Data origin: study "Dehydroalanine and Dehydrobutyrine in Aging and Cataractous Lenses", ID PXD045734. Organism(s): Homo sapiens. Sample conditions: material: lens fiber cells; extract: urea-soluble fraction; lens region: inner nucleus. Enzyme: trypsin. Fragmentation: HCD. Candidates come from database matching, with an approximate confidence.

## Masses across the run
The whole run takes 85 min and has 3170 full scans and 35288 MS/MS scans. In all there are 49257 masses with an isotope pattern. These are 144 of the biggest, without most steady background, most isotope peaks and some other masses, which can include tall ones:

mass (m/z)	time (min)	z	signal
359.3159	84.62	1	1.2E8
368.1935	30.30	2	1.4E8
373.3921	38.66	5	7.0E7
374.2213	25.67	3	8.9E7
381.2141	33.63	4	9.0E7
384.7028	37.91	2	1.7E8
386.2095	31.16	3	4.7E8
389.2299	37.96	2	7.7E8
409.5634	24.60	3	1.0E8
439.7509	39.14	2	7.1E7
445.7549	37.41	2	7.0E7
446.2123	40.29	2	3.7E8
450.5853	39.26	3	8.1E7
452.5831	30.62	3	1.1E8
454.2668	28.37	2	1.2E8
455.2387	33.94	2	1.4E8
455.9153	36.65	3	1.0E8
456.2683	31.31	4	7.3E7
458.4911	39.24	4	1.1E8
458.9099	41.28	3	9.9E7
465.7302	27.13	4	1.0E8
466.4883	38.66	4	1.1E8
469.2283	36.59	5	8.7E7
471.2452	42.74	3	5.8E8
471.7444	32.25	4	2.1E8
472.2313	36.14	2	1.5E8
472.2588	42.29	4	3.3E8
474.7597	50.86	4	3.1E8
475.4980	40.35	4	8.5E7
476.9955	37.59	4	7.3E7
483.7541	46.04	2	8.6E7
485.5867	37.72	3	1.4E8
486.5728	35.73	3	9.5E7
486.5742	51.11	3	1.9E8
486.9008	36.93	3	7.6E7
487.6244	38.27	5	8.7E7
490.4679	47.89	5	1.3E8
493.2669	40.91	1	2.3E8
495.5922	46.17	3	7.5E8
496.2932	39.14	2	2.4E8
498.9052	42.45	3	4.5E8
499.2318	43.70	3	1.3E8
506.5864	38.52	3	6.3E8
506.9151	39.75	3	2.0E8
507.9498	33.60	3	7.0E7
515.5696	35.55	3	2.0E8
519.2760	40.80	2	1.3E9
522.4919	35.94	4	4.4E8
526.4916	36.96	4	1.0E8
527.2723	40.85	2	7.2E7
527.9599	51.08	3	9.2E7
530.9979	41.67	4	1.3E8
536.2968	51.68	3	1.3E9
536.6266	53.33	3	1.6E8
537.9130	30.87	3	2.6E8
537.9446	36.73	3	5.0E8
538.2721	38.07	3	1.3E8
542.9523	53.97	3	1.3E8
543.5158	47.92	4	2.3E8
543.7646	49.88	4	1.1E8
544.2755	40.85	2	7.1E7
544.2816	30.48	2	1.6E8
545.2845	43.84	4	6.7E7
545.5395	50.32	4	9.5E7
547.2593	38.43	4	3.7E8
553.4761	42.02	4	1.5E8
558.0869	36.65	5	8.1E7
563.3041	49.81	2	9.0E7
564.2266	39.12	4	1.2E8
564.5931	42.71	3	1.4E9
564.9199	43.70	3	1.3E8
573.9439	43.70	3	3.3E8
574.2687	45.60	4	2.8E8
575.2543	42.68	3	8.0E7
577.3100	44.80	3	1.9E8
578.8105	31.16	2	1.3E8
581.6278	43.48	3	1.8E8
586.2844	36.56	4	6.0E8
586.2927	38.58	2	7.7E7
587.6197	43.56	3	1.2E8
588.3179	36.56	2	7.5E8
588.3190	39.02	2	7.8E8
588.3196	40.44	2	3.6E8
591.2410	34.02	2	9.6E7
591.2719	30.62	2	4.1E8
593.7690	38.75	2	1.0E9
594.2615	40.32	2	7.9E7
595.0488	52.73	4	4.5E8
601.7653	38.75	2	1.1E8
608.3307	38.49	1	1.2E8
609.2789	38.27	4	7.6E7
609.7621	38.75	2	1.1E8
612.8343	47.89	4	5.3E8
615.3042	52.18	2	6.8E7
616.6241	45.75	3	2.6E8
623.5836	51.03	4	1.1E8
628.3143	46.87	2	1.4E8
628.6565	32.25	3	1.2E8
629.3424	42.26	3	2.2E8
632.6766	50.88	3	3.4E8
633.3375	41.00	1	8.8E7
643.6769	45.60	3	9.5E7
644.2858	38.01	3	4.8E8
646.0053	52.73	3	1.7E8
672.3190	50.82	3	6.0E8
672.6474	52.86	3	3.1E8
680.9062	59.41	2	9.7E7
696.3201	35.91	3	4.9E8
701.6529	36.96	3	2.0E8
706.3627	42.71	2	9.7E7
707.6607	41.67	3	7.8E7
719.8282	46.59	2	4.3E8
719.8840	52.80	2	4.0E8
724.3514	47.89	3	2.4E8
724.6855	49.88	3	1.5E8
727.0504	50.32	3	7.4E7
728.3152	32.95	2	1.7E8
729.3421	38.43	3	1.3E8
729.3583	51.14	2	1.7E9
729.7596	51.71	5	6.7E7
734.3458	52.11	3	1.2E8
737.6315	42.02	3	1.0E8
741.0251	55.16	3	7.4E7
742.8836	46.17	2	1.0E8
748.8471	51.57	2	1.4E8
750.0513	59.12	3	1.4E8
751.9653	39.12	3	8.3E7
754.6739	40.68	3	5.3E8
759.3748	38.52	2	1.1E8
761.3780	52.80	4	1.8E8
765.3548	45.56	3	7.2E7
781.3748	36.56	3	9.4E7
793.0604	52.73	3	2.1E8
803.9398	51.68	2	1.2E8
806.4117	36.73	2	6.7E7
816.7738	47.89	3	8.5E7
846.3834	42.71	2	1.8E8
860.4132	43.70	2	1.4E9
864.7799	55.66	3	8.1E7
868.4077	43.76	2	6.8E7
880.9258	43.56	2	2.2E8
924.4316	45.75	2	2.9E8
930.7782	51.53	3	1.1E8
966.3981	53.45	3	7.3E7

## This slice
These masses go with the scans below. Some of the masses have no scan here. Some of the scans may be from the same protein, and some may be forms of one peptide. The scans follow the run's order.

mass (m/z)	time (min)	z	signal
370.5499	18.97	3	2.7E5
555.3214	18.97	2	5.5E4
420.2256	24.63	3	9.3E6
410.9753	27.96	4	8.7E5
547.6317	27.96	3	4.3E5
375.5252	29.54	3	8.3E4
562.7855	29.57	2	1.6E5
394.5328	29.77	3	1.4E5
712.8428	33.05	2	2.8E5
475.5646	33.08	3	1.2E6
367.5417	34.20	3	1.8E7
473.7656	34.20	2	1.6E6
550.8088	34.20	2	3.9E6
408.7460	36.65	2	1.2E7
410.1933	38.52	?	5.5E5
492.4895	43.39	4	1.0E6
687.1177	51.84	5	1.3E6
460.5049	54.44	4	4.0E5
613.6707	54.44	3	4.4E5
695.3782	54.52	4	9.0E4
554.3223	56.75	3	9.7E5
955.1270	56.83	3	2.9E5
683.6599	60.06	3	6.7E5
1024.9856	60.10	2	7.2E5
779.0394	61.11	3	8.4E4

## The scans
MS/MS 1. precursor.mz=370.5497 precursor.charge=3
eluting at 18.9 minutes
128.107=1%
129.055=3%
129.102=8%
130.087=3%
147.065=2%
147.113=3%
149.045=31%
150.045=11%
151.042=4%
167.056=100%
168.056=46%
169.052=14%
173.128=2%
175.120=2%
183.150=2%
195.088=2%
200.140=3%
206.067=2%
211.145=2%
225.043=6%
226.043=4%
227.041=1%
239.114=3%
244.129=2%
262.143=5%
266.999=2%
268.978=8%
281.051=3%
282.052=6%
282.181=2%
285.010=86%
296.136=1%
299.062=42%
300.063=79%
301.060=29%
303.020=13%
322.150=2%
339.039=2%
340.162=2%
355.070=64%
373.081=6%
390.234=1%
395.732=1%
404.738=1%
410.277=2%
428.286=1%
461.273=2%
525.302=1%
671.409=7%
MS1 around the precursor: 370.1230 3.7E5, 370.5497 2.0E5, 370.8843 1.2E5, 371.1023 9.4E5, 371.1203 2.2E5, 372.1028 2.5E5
First choice: VTTHPLAKDK
Est. probability: 0.90
Fragment assignments:
129.102	y1-H2O+
671.409	y6+
262.143	y2+
147.113	y1+
130.087	y1-NH3+
244.129	y2-H2O+
461.273	y4+
173.128	a2+
404.738	y7++
395.732	y7-H2O++
390.234	y3+

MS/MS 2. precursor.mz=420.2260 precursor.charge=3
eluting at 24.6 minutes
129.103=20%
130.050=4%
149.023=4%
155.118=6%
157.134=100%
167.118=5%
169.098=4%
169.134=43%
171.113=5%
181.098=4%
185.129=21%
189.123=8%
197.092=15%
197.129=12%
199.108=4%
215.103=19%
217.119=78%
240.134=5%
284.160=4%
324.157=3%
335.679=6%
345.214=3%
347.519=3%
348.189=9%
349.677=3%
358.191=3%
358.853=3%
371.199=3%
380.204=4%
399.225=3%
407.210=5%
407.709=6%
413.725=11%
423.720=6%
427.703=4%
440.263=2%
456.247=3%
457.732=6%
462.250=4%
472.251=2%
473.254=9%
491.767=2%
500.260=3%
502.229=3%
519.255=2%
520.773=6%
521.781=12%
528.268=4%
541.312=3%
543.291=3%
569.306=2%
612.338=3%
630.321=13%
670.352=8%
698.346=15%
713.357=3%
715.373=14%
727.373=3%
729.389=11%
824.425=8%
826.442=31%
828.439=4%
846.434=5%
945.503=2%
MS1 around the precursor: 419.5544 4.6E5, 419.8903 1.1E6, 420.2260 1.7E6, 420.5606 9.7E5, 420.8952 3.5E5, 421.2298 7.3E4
First choice: unidentified

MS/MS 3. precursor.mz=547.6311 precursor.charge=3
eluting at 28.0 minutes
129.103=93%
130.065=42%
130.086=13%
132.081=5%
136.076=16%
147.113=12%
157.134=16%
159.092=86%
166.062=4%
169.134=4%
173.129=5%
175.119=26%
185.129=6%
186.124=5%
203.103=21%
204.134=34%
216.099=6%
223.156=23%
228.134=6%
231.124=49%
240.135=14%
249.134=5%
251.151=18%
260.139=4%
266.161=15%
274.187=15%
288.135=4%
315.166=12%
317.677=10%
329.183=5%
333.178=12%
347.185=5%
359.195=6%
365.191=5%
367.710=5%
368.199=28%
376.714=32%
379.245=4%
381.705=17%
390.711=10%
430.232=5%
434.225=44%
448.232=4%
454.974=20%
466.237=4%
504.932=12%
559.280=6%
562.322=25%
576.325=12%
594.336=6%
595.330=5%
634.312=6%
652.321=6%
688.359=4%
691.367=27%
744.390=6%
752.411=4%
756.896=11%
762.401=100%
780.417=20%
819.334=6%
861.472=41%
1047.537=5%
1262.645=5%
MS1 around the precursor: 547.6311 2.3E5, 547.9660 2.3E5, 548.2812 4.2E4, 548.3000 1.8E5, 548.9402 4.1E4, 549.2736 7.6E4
First choice: KHINTWVAEKTEGK
Est. probability: 0.99
Fragment assignments:
762.401	y7+
129.103	y1-H2O+
159.092	imm W
434.225	y4+
861.472	y8+
204.134	y2+
691.367	y6+
562.322	y5+
223.156	internal HI-CO
780.417	b6+
251.151	internal HI
381.705	y7++
266.161	b2+
130.086	y1-NH3+
315.166	y3-H2O+
504.932	y13+++
333.178	y3+
147.113	y1+
576.325	b5-H2O+
756.896	y13++
390.711	b6++
744.390	y7-H2O+
594.336	b5+
228.134	internal IN
359.195	internal EKT
216.099	internal NT
595.330	b10-H2O++
430.232	internal AEKT
1047.537	y9+
186.124	y2-H2O+
249.134	b2-NH3+
365.191	internal HIN
329.183	internal INT
1262.645	y11+
260.139	internal TW-CO
288.135	internal TW
379.245	b3+
688.359	y12++

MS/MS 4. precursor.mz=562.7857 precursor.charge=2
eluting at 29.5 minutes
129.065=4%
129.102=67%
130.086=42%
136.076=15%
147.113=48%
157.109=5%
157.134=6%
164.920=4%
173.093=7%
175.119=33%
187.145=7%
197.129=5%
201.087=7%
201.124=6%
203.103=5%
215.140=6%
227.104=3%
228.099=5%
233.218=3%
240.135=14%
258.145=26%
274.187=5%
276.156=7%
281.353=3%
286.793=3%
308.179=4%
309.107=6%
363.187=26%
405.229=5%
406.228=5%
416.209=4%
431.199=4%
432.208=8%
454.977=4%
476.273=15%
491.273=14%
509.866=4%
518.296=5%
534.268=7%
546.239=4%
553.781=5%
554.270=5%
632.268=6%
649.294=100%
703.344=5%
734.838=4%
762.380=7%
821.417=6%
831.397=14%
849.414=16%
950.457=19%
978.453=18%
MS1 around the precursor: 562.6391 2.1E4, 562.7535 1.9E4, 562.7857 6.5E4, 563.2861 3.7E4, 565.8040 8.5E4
First choice: RTFEDISEK
Est. probability: 0.99
Fragment assignments:
649.294	b5+
129.102	y1-H2O+
147.113	y1+
130.086	y1-NH3+
258.145	y2-H2O+
363.187	y3+
950.457	a8+
978.453	b8+
849.414	b7+
476.273	y4+
831.397	b7-H2O+
276.156	y2+
534.268	b4+
762.380	b6+
632.268	b5-NH3+
201.124	internal IS
821.417	a7+
553.781	parent-H2O++
554.270	parent-NH3++
405.229	b3+

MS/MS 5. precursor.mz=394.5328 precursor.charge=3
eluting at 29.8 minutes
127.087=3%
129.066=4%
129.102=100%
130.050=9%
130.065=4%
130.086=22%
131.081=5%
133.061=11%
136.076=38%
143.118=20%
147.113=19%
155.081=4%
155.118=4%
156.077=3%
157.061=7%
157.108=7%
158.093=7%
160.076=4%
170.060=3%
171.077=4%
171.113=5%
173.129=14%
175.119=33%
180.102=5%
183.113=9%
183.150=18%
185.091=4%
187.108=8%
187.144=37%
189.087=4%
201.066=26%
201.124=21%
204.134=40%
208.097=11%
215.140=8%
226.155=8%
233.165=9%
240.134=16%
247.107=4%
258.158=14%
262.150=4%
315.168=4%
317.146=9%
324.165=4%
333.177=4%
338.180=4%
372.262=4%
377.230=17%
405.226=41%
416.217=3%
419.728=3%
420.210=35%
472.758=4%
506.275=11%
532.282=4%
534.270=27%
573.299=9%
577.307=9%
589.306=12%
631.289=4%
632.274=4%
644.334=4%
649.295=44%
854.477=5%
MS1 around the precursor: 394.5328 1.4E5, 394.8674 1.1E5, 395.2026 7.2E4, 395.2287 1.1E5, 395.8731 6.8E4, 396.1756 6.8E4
Relative to scan 4, this peptide measures about 57.02 Da heavier. The peaks in common include scan 4's b3+, b4+, b5+ and y1+. Shifted by that mass: that scan's y2+ to 333.177, y3+ to 420.210.
First choice: RTFEDISE(+57.02)K
Est. probability: 0.70
Fragment assignments:
129.102	y1-H2O+
649.295	b5+
405.226	b3+
420.210	y3+
534.270	b4+
130.086	y1-NH3+
147.113	y1+
377.230	a3+
258.158	b2+
506.275	a4+
333.177	y2+
632.274	b5-NH3+
315.168	y2-H2O+
631.289	b5-H2O+

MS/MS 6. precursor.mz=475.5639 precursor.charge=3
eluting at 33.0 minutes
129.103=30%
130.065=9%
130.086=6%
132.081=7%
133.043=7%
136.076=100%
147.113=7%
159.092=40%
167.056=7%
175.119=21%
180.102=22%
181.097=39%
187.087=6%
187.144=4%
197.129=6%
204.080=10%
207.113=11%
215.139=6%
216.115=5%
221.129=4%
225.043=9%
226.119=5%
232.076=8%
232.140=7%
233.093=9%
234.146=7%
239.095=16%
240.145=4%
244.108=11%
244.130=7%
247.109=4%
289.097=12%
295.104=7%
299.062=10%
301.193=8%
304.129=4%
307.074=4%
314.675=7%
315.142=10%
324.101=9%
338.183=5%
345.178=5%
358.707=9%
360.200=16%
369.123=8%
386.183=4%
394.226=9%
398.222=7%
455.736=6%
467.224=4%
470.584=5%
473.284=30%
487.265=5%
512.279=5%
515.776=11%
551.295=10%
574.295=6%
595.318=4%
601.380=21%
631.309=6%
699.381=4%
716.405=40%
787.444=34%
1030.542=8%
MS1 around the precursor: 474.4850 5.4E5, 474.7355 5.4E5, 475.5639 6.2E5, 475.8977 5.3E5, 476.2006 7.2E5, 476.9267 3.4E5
First choice: YC(+57.02)AGWADKIQGR
Est. probability: 0.99
Fragment assignments:
136.076	imm Y
716.405	y6+
159.092	imm W
787.444	y7+
473.284	y4+
175.119	y1+
601.380	y5+
360.200	y3+
289.097	internal C(+57.02)AG
244.108	internal GW
515.776	y9++
204.080	internal C(+57.02)A-CO
551.295	y10++
358.707	y6++
324.101	b2+
394.226	y7++
301.193	y5++
232.076	internal C(+57.02)A
1030.542	y9+
133.043	imm C(cam)
244.130	internal DK
232.140	y2+
631.309	y11++
216.115	internal GW-CO
487.265	y8++
699.381	y6-NH3+
386.183	internal AGWA

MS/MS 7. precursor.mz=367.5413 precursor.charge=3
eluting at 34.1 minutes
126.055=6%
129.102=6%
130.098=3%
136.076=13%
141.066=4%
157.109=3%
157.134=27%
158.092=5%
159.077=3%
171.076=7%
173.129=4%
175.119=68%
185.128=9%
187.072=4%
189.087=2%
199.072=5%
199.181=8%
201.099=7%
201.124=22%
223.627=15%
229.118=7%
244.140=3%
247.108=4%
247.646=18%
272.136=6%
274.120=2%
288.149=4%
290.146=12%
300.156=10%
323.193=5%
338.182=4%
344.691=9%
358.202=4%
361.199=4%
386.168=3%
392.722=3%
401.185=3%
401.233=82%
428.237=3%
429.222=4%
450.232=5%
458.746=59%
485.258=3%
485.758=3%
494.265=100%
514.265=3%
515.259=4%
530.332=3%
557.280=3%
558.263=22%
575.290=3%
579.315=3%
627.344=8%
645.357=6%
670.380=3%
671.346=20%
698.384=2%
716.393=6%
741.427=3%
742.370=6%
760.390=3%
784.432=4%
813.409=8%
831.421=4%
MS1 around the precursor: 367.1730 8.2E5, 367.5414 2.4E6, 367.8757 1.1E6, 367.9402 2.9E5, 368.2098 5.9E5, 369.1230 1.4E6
First choice: LADLIERDR
Est. probability: 0.99
Fragment assignments:
494.265	y8++
401.233	y6++
175.119	y1+
458.746	y7++
157.134	a2+
201.124	internal DL-CO
558.263	y4-NH3+
671.346	y5-NH3+
223.627	y3++
290.146	y2+
300.156	b3+
185.128	b2+
344.691	y5++
229.118	internal DL
272.136	y2-H2O+
158.092	y1-NH3+
450.232	y7-NH3++
187.072	internal AD
429.222	y3-NH3+
784.432	y6-NH3+
288.149	y4++
485.758	y8-H2O++ M+1
159.077	internal AD-CO
428.237	y3-H2O+
485.258	y8-H2O++
514.265	internal IERD
575.290	y4+
557.280	y4-H2O+
392.722	y6-NH3++
157.109	y1-H2O+

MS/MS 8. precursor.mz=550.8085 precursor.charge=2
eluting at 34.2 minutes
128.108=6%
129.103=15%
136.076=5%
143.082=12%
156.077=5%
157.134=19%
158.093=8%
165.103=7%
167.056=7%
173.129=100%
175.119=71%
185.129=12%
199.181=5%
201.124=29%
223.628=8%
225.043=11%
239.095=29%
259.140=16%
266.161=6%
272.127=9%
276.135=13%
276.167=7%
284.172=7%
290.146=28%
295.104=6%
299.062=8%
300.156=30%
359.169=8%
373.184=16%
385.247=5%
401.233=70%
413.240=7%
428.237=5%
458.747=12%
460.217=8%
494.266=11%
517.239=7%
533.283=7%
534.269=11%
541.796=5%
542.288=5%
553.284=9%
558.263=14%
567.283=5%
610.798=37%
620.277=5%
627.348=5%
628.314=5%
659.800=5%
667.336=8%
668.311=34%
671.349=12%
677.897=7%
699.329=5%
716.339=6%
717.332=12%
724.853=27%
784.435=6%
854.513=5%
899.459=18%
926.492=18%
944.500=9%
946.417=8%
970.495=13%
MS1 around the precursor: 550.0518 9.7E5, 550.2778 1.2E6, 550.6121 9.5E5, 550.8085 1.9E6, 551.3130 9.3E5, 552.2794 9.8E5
Same neutral mass as scan 7, in a different charge state and at about the same time. Recurring here: that scan's b2+, b3+, y1+, y2+, y6++, y7++ and y8++.
First choice: LADLIERDR
Est. probability: 0.99
Fragment assignments:
175.119	y1+
401.233	y6++
300.156	b3+
290.146	y2+
157.134	a2+
899.459	y7-NH3+
926.492	b8+
558.263	y4-NH3+
970.495	y8-NH3+
671.349	y5-NH3+
458.747	y7++
185.129	b2+
494.266	y8++
158.093	y1-NH3+
413.240	b4+
784.435	y6-NH3+
385.247	a4+
428.237	y3-H2O+

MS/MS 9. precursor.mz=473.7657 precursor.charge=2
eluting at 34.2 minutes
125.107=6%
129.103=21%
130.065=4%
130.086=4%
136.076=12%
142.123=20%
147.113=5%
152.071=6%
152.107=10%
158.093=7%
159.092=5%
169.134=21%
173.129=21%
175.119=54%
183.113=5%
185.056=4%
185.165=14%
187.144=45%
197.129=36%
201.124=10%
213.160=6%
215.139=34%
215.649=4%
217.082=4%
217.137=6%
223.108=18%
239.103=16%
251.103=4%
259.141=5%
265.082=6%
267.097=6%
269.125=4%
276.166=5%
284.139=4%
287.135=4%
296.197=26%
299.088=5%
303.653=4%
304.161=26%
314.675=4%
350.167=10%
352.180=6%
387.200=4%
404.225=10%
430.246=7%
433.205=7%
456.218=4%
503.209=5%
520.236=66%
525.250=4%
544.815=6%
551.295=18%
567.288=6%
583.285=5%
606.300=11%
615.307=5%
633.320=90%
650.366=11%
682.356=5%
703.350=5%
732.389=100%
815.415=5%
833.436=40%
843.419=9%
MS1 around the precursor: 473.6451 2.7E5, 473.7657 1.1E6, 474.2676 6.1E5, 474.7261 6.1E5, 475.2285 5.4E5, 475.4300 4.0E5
First choice: LTVLSEER
Est. probability: 0.99
Fragment assignments:
732.389	y6+
633.320	y5+
520.236	y4+
175.119	y1+
187.144	a2+
833.436	y7+
197.129	b2-H2O+
215.139	b2+
304.161	y2+
296.197	b3-H2O+
173.129	internal TV-CO
185.165	internal VL-CO
201.124	internal TV
433.205	y3+
158.093	y1-NH3+
213.160	internal VL
183.113	internal TV-H2O
615.307	y5-H2O+
503.209	y4-NH3+
217.082	internal SE
287.135	y2-NH3+

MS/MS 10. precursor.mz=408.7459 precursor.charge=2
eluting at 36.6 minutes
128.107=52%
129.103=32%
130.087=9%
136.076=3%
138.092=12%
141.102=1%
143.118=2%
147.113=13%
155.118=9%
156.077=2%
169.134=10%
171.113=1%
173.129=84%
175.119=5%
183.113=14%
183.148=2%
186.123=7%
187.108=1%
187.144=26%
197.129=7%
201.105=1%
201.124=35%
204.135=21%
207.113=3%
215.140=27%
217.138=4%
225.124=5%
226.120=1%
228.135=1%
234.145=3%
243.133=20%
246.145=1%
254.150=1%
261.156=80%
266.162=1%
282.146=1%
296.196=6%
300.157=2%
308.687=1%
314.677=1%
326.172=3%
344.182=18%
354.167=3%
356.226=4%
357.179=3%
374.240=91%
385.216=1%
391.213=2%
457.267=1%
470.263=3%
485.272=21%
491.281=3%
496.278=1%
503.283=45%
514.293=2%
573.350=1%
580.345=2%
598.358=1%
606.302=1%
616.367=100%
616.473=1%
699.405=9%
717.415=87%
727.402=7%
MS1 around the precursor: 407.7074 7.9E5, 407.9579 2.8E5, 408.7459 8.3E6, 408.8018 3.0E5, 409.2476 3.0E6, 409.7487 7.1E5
First choice: VTLELGGK
Est. probability: 0.99
Fragment assignments:
616.367	y6+
374.240	y4+
717.415	y7+
173.129	a2+
261.156	y3+
503.283	y5+
201.124	b2+
129.103	y1-H2O+
215.140	internal TL
187.144	internal TL-CO
204.135	y2+
485.272	y5-H2O+
243.133	internal LE
344.182	internal TLE
183.113	b2-H2O+
147.113	y1+
130.087	y1-NH3+
699.405	y7-H2O+
197.129	internal TL-H2O
186.123	y2-H2O+
296.196	b3-H2O+
225.124	internal LE-H2O
357.179	internal ELGG
326.172	internal TLE-H2O
143.118	internal LG-CO
300.157	internal ELG
171.113	internal LG
308.687	y6++
228.135	internal LGG
187.108	y2-NH3+
457.267	internal TLEL
598.358	y6-H2O+
282.146	internal ELG-H2O

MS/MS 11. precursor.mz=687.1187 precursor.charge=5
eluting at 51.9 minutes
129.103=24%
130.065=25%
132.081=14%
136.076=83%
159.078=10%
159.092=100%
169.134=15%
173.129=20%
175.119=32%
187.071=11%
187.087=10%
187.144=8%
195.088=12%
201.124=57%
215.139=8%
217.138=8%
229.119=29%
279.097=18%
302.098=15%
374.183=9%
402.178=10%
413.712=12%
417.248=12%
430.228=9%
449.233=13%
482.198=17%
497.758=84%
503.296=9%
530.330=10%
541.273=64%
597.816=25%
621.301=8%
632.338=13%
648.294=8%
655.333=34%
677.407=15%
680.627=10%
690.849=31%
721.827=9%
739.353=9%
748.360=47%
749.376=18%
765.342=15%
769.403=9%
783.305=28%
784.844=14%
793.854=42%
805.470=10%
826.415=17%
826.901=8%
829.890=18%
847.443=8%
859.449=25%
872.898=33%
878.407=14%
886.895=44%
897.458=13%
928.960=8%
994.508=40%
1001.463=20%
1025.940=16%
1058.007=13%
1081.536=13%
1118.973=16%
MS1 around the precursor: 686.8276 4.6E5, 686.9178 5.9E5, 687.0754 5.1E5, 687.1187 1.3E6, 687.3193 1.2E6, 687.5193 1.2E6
First choice: HGESAWN(+0.98)LENRFSGWYDADLSPAGHEEAKR at M+1
Est. probability: 0.85
Fragment assignments:
159.092	imm W
497.758	y9++
136.076	imm Y
541.273	y10++
201.124	internal LS
748.360	y14++
886.895	b15++
793.854	b14++
994.508	y9+
655.333	y12++
175.119	y1+
690.849	y13++
229.119	internal N(+0.98)L
783.305	b7+
597.816	y11++
173.129	internal LS-CO
829.890	y15++
279.097	internal YD
482.198	b5+
826.415	y7+
1025.940	b17++
1118.973	b19++
765.342	b13++
302.098	internal DAD
784.844	b14-H2O++
632.338	y5+
1081.536	y10+
449.233	y8++
897.458	y8+
195.088	b2+
413.712	y7++
187.071	internal GE
159.078	internal SA
721.827	b12++
503.296	y4+
769.403	y6+
739.353	y14-H2O++
648.294	b11++

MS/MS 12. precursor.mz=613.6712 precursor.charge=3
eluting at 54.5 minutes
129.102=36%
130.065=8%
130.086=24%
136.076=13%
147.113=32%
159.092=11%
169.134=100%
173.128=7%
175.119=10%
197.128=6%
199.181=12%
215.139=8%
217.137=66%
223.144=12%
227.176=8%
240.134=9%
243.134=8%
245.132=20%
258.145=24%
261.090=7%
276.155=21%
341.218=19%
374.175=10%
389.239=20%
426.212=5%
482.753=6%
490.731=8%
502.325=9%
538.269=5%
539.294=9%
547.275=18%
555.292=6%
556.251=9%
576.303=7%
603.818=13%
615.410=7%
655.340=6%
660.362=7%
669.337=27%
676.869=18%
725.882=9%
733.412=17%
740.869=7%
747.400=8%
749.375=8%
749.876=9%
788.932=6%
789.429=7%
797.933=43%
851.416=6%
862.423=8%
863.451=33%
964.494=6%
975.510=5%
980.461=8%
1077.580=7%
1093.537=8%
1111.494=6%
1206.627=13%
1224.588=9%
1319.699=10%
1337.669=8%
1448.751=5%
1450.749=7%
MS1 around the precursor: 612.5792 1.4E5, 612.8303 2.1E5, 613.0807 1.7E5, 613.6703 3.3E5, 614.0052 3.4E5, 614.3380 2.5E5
First choice: LMELHRQ(+0.98)WELLLEK
Est. probability: 0.95
Fragment assignments:
217.137	a2+
797.933	y12++
129.102	y1-H2O+
863.451	y13++
147.113	y1+
669.337	b10++
130.086	y1-NH3+
258.145	y2-H2O+
276.155	y2+
245.132	b2+
389.239	y3+
676.869	y10++
733.412	y11++
199.181	internal LL-CO
159.092	imm W
374.175	b3+
502.325	y4+
1224.588	b9+
725.882	b11++
227.176	internal LL
215.139	internal EL-CO
243.134	internal EL
1337.669	b10+
615.410	y5+
1450.749	b11+
261.090	internal ME
789.429	y12-H2O++ M+1
788.932	y12-H2O++

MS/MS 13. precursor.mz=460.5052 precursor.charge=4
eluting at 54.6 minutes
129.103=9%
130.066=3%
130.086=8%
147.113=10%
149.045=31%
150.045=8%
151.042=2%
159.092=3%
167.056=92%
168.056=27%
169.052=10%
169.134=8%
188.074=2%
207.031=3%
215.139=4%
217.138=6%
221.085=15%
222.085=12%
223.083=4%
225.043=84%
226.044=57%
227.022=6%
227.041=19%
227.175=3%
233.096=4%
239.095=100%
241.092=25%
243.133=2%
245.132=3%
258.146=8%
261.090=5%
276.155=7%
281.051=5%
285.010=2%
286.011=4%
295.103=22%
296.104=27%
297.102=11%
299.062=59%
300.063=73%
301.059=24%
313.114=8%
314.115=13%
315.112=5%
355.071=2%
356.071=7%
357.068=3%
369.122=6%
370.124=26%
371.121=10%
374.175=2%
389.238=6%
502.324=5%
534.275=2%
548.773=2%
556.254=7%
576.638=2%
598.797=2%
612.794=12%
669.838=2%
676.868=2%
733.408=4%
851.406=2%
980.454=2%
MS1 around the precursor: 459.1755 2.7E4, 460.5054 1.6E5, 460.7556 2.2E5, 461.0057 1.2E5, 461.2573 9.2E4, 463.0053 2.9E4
The same neutral mass as scan 12, in a different charge state and at about the same time. Shared peaks include scan 12's b2+, b3+, y1+, y2+, y3+, y4+, y10++ and y11++.
First choice: LMELHRQ(+0.98)WELLLEK
Est. probability: 0.85
Fragment assignments:
612.794	b9++
147.113	y1+
129.103	y1-H2O+
130.086	y1-NH3+
258.146	y2-H2O+
276.155	y2+
389.238	y3+
217.138	a2+
502.324	y4+
733.408	y11++
130.066	y2-NH3++
245.132	b2+
159.092	imm W
676.868	y10++
374.175	b3+

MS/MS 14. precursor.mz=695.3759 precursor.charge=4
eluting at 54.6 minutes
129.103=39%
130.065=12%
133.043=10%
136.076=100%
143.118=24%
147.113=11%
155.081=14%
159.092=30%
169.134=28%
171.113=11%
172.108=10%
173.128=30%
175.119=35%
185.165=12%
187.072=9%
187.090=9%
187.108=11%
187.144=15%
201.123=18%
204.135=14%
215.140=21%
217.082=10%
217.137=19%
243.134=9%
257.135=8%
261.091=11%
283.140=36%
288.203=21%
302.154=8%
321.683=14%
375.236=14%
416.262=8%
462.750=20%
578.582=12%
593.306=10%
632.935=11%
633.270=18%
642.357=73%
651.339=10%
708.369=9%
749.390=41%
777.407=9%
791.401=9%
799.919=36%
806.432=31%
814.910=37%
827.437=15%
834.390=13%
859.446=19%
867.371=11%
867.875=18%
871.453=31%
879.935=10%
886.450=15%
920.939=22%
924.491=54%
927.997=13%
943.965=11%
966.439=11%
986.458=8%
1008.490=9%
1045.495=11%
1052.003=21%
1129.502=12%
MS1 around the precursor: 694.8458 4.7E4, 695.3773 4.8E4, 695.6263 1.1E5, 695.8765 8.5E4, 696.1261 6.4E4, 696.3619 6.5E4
First choice: KVQQ(+0.98)ELSRPGMLEMLLPGQPEAVAR
Est. probability: 0.45
Not ruled out: KVQ(+0.98)QELSRPGMLEMLLPGQPEAVAR (0.40)
Fragment assignments, assuming the first:
642.357	y6+
924.491	y9+
749.390	b13++
814.910	b14++
283.140	internal PGQ
175.119	y1+
871.453	b15++
462.750	y9++
827.437	y8+
321.683	y6++
927.997	b16++
302.154	internal GML
416.262	y4+

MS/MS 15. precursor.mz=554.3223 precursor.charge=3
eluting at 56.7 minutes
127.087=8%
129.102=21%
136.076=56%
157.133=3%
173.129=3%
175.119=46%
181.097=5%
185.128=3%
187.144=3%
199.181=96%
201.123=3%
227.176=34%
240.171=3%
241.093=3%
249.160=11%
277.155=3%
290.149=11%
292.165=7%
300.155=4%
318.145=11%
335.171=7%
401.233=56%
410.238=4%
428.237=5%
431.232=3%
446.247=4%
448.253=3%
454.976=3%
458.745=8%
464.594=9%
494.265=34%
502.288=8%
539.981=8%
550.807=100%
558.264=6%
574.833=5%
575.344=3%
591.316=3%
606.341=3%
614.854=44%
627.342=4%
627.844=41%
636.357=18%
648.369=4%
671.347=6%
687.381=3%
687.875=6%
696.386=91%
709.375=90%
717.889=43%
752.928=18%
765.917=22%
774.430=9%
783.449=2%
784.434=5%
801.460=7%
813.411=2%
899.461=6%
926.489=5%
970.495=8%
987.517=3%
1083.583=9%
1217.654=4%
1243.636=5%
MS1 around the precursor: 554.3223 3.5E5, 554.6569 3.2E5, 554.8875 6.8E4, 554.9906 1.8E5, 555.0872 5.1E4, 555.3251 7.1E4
Compared with scan 8, the neutral mass is about 560.34 Da heavier. The peaks in common include scan 8's y1+, y2+, y6++, y7++ and y8++.
First choice: LLYK(+43.01)LADLIERDR
Est. probability: 0.90
Fragment assignments:
550.807	y9++
199.181	a2+
709.375	y11-NH3++
136.076	imm Y
401.233	y6++
175.119	y1+
717.889	y11++
627.844	y10-NH3++
494.265	y8++
227.176	b2+
765.917	y12-NH3++
636.357	y10++
290.149	y2+
249.160	internal LY-CO
774.430	y12++
1083.583	y9-NH3+
970.495	y8-NH3+
458.745	y7++
335.171	internal YK(+43.01)
801.460	y6+
899.461	y7-NH3+
671.347	y5-NH3+
558.264	y4-NH3+
784.434	y6-NH3+
428.237	y3-H2O+
446.247	y3+
300.155	internal LAD
987.517	y8+
448.253	internal LYK(+43.01)
157.133	internal LA-CO
277.155	internal LY
185.128	internal LA
783.449	y6-H2O+

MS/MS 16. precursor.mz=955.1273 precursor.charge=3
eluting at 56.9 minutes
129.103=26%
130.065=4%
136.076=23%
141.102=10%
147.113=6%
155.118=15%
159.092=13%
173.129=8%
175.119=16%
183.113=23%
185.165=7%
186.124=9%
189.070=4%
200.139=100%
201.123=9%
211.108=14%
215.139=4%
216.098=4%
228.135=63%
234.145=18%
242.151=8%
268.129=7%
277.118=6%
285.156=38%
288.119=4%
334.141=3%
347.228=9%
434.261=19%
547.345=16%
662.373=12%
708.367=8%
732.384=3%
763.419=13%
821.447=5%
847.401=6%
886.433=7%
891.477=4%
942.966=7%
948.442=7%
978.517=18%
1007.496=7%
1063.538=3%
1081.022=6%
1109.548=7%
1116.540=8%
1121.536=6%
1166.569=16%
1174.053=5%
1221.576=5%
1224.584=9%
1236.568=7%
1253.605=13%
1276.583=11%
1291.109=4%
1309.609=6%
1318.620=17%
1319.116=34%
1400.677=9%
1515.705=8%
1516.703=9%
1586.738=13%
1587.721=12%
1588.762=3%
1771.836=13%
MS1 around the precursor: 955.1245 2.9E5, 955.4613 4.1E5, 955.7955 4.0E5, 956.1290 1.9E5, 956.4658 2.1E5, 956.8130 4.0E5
First choice: NLGMTDAFELGKADFSGMSQTDLSLSK
Est. probability: 0.99
Fragment assignments:
200.139	a2+
228.135	b2+
285.156	b3+
1319.116	y25++ M+1
129.103	y1-H2O+
183.113	internal LS-H2O
434.261	y4+
234.145	y2+
978.517	y9+
1318.620	y25++
547.345	y5+
1166.569	y11+
211.108	b2-NH3+
1586.738	y15+
1771.836	y17+
1253.605	y12+
763.419	y7+
662.373	y6+
1224.584	y23++
347.228	y3+
186.124	internal GK
1400.677	y13+
1516.703	y14+ M+1
201.123	internal LS
173.129	internal LS-CO
1515.705	y14+
1116.540	y21++
1007.496	y19++
1236.568	y12-NH3+
268.129	b3-NH3+
1109.548	y10+
886.433	y17++
942.966	y18++
1081.022	y20++
277.118	internal FE
147.113	y1+
1309.609	y25-H2O++
1174.053	y22++
288.119	internal TDA
189.070	internal GM
891.477	y8+
216.098	internal SQ
334.141	internal DAF

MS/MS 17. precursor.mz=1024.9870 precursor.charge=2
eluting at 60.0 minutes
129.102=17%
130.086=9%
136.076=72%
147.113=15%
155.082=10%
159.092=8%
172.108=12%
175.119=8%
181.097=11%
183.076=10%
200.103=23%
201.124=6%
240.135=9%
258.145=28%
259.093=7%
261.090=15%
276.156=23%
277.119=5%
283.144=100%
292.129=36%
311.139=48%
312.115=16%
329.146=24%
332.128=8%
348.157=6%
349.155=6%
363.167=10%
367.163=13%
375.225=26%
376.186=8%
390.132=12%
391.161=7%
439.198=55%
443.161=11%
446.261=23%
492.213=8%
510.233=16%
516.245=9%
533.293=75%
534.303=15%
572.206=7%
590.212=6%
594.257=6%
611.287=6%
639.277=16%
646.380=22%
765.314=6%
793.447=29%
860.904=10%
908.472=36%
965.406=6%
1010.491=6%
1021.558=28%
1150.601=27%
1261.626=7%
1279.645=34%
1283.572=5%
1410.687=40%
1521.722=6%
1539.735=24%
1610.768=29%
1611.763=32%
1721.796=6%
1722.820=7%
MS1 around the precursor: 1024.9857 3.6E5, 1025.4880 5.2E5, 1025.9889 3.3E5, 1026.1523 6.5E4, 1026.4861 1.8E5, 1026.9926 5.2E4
First choice: FYQAEMEELDFISAVEK
Est. probability: 0.99
Fragment assignments:
283.144	a2+
533.293	y5+
136.076	imm Y
439.198	b3+
311.139	b2+
1410.687	y12+
292.129	internal YQ
908.472	y8+
1279.645	y11+
1611.763	y14+ M+1
793.447	y7+
1610.768	y14+
258.145	y2-H2O+
1021.558	y9+
1150.601	y10+
375.225	y3+
329.146	internal QAE
1539.735	y13+
446.261	y4+
200.103	internal QA
276.156	y2+
646.380	y6+
129.102	y1-H2O+
639.277	b5+
510.233	b4+
261.090	internal EM
147.113	y1+
390.132	internal EME
172.108	internal QA-CO
860.904	y15-H2O++
363.167	internal YQA
130.086	y1-NH3+
376.186	internal LDF
492.213	internal YQAE
332.128	internal AEM
259.093	internal EE
1261.626	y11-H2O+
1721.796	y15-NH3+
1521.722	y13-H2O+
611.287	a5+
201.124	internal IS

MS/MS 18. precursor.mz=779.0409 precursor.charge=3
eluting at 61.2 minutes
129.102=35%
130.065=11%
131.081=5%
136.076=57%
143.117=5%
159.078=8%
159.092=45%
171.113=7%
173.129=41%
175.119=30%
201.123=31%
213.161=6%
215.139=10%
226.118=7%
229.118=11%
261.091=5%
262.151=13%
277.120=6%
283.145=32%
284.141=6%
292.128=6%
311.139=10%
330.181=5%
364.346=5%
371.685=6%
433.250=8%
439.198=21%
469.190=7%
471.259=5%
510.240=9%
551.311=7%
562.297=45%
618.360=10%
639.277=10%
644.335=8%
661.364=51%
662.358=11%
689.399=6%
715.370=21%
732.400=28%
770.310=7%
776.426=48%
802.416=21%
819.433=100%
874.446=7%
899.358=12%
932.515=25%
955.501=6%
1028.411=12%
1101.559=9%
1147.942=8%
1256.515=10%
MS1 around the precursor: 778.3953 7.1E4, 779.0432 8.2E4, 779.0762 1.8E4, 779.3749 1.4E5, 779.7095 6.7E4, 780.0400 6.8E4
Compared with scan 17, this peptide measures about 286.14 Da heavier. Recurring here: scan 17's b2+, b3+, b4+ and b5+. Moved by the same mass: scan 17's y1+ to 433.250 (y3+ here), y2+ to 562.297 (y4+ here), y3+ to 661.364 (y5+ here), y4+ to 732.400 (y6+ here), y5+ to 819.433 (y7+ here).
First choice: FYQAEMEELDFISAVEK(+43.01)SR
Est. probability: 0.90
Fragment assignments:
819.433	y7+
136.076	imm Y
661.364	y5+
562.297	y4+
173.129	internal IS-CO
283.145	a2+
201.123	internal IS
175.119	y1+
732.400	y6+
932.515	y8+
715.370	y6-NH3+
439.198	b3+
262.151	y2+
899.358	b7+
1028.411	b8+
229.118	internal LD
311.139	b2+
639.277	b5+
1256.515	b10+
510.240	b4+
159.078	internal SA
644.335	y5-NH3+
433.250	y3+
171.113	internal AV
292.128	internal YQ
471.259	internal AVEK(+43.01)
143.117	internal AV-CO
261.091	internal EM
131.081	internal SA-CO

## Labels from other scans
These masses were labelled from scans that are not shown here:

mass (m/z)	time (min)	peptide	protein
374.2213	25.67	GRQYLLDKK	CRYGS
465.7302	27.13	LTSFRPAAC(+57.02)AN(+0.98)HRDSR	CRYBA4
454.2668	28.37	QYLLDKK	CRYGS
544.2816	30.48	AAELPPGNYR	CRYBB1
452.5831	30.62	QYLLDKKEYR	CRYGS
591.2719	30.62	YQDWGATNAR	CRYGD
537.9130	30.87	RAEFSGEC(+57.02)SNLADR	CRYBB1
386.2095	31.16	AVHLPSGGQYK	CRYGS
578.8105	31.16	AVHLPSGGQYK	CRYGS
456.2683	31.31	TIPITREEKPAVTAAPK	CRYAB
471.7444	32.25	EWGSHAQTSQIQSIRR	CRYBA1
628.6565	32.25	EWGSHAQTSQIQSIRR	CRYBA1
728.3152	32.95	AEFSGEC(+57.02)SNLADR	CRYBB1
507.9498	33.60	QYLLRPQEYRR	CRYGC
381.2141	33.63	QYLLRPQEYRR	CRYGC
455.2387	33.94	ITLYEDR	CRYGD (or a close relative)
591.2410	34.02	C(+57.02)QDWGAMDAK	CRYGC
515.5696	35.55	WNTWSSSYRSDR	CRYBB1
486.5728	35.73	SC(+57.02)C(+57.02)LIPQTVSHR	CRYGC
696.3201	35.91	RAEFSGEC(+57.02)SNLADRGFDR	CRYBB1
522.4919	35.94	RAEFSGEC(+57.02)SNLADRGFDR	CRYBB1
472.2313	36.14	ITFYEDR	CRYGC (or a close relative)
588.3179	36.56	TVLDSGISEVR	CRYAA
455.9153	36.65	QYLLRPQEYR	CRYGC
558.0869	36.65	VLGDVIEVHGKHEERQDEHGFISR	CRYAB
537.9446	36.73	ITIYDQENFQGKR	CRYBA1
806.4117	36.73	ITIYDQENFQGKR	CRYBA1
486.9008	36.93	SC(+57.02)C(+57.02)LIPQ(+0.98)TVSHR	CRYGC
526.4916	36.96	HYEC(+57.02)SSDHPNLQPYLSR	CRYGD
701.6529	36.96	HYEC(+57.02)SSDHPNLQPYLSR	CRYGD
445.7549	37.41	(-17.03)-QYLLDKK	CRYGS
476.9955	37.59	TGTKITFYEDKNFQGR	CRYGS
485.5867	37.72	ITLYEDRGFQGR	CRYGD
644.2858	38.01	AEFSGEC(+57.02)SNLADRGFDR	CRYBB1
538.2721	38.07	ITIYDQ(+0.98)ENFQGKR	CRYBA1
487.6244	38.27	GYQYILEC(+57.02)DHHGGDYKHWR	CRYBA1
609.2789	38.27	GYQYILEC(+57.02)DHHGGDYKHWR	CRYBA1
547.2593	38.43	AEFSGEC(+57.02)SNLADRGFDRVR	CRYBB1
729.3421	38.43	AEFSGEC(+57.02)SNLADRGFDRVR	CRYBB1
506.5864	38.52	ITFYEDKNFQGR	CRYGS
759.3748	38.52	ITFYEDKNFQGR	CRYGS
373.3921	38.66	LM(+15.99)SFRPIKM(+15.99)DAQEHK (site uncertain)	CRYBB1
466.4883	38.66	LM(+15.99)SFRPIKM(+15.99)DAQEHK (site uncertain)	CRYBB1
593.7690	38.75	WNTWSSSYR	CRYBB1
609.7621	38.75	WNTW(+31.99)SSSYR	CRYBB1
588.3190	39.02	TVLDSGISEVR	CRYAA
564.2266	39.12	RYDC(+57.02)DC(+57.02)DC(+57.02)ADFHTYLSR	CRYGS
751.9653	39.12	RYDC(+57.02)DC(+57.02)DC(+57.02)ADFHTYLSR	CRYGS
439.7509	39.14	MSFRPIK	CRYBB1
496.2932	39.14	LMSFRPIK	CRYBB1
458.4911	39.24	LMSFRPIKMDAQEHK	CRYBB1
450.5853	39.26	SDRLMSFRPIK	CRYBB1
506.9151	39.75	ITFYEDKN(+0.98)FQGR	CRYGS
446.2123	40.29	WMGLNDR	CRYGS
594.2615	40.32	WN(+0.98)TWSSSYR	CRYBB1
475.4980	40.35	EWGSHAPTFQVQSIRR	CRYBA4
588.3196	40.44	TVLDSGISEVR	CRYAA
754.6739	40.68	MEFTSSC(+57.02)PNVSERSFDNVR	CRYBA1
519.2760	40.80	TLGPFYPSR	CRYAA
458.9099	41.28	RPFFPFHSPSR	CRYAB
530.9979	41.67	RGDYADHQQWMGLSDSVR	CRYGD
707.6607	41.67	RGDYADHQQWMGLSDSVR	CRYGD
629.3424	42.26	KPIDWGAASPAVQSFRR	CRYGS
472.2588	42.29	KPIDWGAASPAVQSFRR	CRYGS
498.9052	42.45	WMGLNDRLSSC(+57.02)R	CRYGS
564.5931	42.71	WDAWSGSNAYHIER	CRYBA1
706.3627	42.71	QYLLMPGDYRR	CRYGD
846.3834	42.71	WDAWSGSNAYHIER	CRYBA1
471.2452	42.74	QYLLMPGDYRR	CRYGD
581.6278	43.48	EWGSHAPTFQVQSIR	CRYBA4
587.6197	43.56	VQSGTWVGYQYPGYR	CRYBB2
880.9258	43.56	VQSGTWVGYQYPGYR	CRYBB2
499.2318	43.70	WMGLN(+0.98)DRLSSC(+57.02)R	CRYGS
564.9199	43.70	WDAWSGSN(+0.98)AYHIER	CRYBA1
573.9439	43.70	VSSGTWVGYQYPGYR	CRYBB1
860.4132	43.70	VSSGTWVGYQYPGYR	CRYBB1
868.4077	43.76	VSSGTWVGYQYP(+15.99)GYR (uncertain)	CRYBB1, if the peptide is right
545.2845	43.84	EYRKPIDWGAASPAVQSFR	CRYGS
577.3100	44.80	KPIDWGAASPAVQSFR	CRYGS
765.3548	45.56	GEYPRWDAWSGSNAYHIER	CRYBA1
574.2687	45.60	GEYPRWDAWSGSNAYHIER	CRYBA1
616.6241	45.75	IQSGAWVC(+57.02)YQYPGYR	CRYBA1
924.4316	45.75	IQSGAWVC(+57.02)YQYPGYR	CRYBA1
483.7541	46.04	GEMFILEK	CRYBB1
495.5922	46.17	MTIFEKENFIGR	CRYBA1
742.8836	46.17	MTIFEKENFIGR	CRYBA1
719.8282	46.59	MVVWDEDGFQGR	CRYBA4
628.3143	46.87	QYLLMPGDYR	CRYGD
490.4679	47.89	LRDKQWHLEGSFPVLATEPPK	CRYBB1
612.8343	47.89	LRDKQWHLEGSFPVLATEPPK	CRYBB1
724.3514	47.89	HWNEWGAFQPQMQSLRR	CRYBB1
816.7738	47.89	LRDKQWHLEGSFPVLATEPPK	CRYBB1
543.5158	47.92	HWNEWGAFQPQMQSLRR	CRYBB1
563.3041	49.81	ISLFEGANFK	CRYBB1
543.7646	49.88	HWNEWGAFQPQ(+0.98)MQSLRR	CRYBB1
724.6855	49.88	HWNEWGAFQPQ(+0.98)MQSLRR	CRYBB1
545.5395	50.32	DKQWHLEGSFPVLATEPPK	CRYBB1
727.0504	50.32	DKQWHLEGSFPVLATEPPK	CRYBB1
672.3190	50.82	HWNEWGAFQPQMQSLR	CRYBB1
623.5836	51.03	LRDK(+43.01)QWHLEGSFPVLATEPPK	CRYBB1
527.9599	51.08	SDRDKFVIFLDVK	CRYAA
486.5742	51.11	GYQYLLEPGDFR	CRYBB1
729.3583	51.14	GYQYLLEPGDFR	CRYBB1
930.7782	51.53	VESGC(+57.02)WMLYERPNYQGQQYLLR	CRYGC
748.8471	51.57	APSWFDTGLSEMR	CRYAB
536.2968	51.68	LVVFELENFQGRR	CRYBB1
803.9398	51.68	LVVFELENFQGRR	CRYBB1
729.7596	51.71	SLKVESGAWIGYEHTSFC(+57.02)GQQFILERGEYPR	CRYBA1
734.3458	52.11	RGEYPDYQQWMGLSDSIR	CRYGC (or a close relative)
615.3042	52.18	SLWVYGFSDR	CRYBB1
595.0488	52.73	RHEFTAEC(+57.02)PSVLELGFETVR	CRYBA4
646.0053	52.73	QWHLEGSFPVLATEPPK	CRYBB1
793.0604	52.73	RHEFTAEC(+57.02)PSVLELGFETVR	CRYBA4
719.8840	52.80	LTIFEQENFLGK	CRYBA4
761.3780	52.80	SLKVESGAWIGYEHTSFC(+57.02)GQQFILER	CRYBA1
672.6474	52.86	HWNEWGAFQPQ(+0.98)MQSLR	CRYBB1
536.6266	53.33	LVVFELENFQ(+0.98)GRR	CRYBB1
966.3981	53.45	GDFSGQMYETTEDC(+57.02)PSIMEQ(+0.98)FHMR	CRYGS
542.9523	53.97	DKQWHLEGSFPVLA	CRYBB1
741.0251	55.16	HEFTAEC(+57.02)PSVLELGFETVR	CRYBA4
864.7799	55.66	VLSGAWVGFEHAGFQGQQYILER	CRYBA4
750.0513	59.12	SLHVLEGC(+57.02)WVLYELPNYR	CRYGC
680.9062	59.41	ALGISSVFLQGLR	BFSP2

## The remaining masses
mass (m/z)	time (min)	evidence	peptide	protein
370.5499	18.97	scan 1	VTTHPLAKDK	PARK7
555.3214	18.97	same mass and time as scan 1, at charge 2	VTTHPLAKDK	PARK7
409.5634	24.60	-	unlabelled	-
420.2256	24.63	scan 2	unlabelled	-
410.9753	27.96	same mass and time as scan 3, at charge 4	KHINTWVAEKTEGK	SERPINB6
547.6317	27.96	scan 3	KHINTWVAEKTEGK	SERPINB6
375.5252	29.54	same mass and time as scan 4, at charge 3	RTFEDISEK	GSS
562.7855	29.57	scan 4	RTFEDISEK	GSS
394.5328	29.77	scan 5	RTFEDISE(+57.02)K (uncertain)	GSS, if the peptide is right
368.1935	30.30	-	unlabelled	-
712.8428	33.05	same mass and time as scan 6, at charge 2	YC(+57.02)AGWADKIQGR	ALDH1A1
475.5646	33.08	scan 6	YC(+57.02)AGWADKIQGR	ALDH1A1
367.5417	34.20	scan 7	LADLIERDR	ALDH1A1 (or a close relative)
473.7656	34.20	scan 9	LTVLSEER	SPTAN1
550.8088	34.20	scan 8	LADLIERDR	ALDH1A1 (or a close relative)
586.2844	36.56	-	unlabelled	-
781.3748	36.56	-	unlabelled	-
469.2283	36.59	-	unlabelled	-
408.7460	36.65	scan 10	VTLELGGK	ALDH1A1 (or a close relative)
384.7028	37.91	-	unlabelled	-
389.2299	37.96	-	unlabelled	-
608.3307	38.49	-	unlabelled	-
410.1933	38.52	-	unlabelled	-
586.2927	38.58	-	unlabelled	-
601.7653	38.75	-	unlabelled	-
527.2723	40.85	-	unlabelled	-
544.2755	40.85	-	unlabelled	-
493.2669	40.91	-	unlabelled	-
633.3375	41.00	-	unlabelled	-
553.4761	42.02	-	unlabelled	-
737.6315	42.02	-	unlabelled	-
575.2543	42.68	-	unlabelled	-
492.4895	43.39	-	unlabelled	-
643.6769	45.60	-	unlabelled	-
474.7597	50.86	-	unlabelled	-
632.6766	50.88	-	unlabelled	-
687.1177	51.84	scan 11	HGESAWN(+0.98)LENRFSGWYDADLSPAGHEEAKR at M+1	PGAM1
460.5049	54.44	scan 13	LMELHRQ(+0.98)WELLLEK	SPTAN1
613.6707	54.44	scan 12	LMELHRQ(+0.98)WELLLEK	SPTAN1
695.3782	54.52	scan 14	KVQQ(+0.98)ELSRPGMLEMLLPGQPEAVAR (site uncertain)	GSS
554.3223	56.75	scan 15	LLYK(+43.01)LADLIERDR	ALDH1A1
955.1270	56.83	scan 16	NLGMTDAFELGKADFSGMSQTDLSLSK	SERPINB6
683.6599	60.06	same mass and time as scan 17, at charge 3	FYQAEMEELDFISAVEK	SERPINB6
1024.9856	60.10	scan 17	FYQAEMEELDFISAVEK	SERPINB6
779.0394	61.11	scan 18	FYQAEMEELDFISAVEK(+43.01)SR	SERPINB6
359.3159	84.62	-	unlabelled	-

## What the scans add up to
- Scans 3, 16, 17 and 18: 4 peptides of Serpin B6 (SERPINB6, P35237). These scans cover residues 113-145 and 288-314 of its 376 residues.
- Scans 4 and 14: 2 peptides of Glutathione synthetase (GSS, P48637). These scans cover residues 237-245 and 306-330 of its 474 residues. Scan 5 may belong here too.
- Scans 6, 7, 8, 10 and 15: 4 peptides of Aldehyde dehydrogenase 1A1 (ALDH1A1, P00352). These scans cover residues 88-100, 132-143 and 266-273 of its 501 residues. 2 of the peptides could also come from a close relative.
- Scans 9, 12 and 13: 2 peptides of Spectrin alpha chain, non-erythrocytic 1 (SPTAN1, Q13813). These scans cover residues 124-137 and 442-449 of its 2472 residues.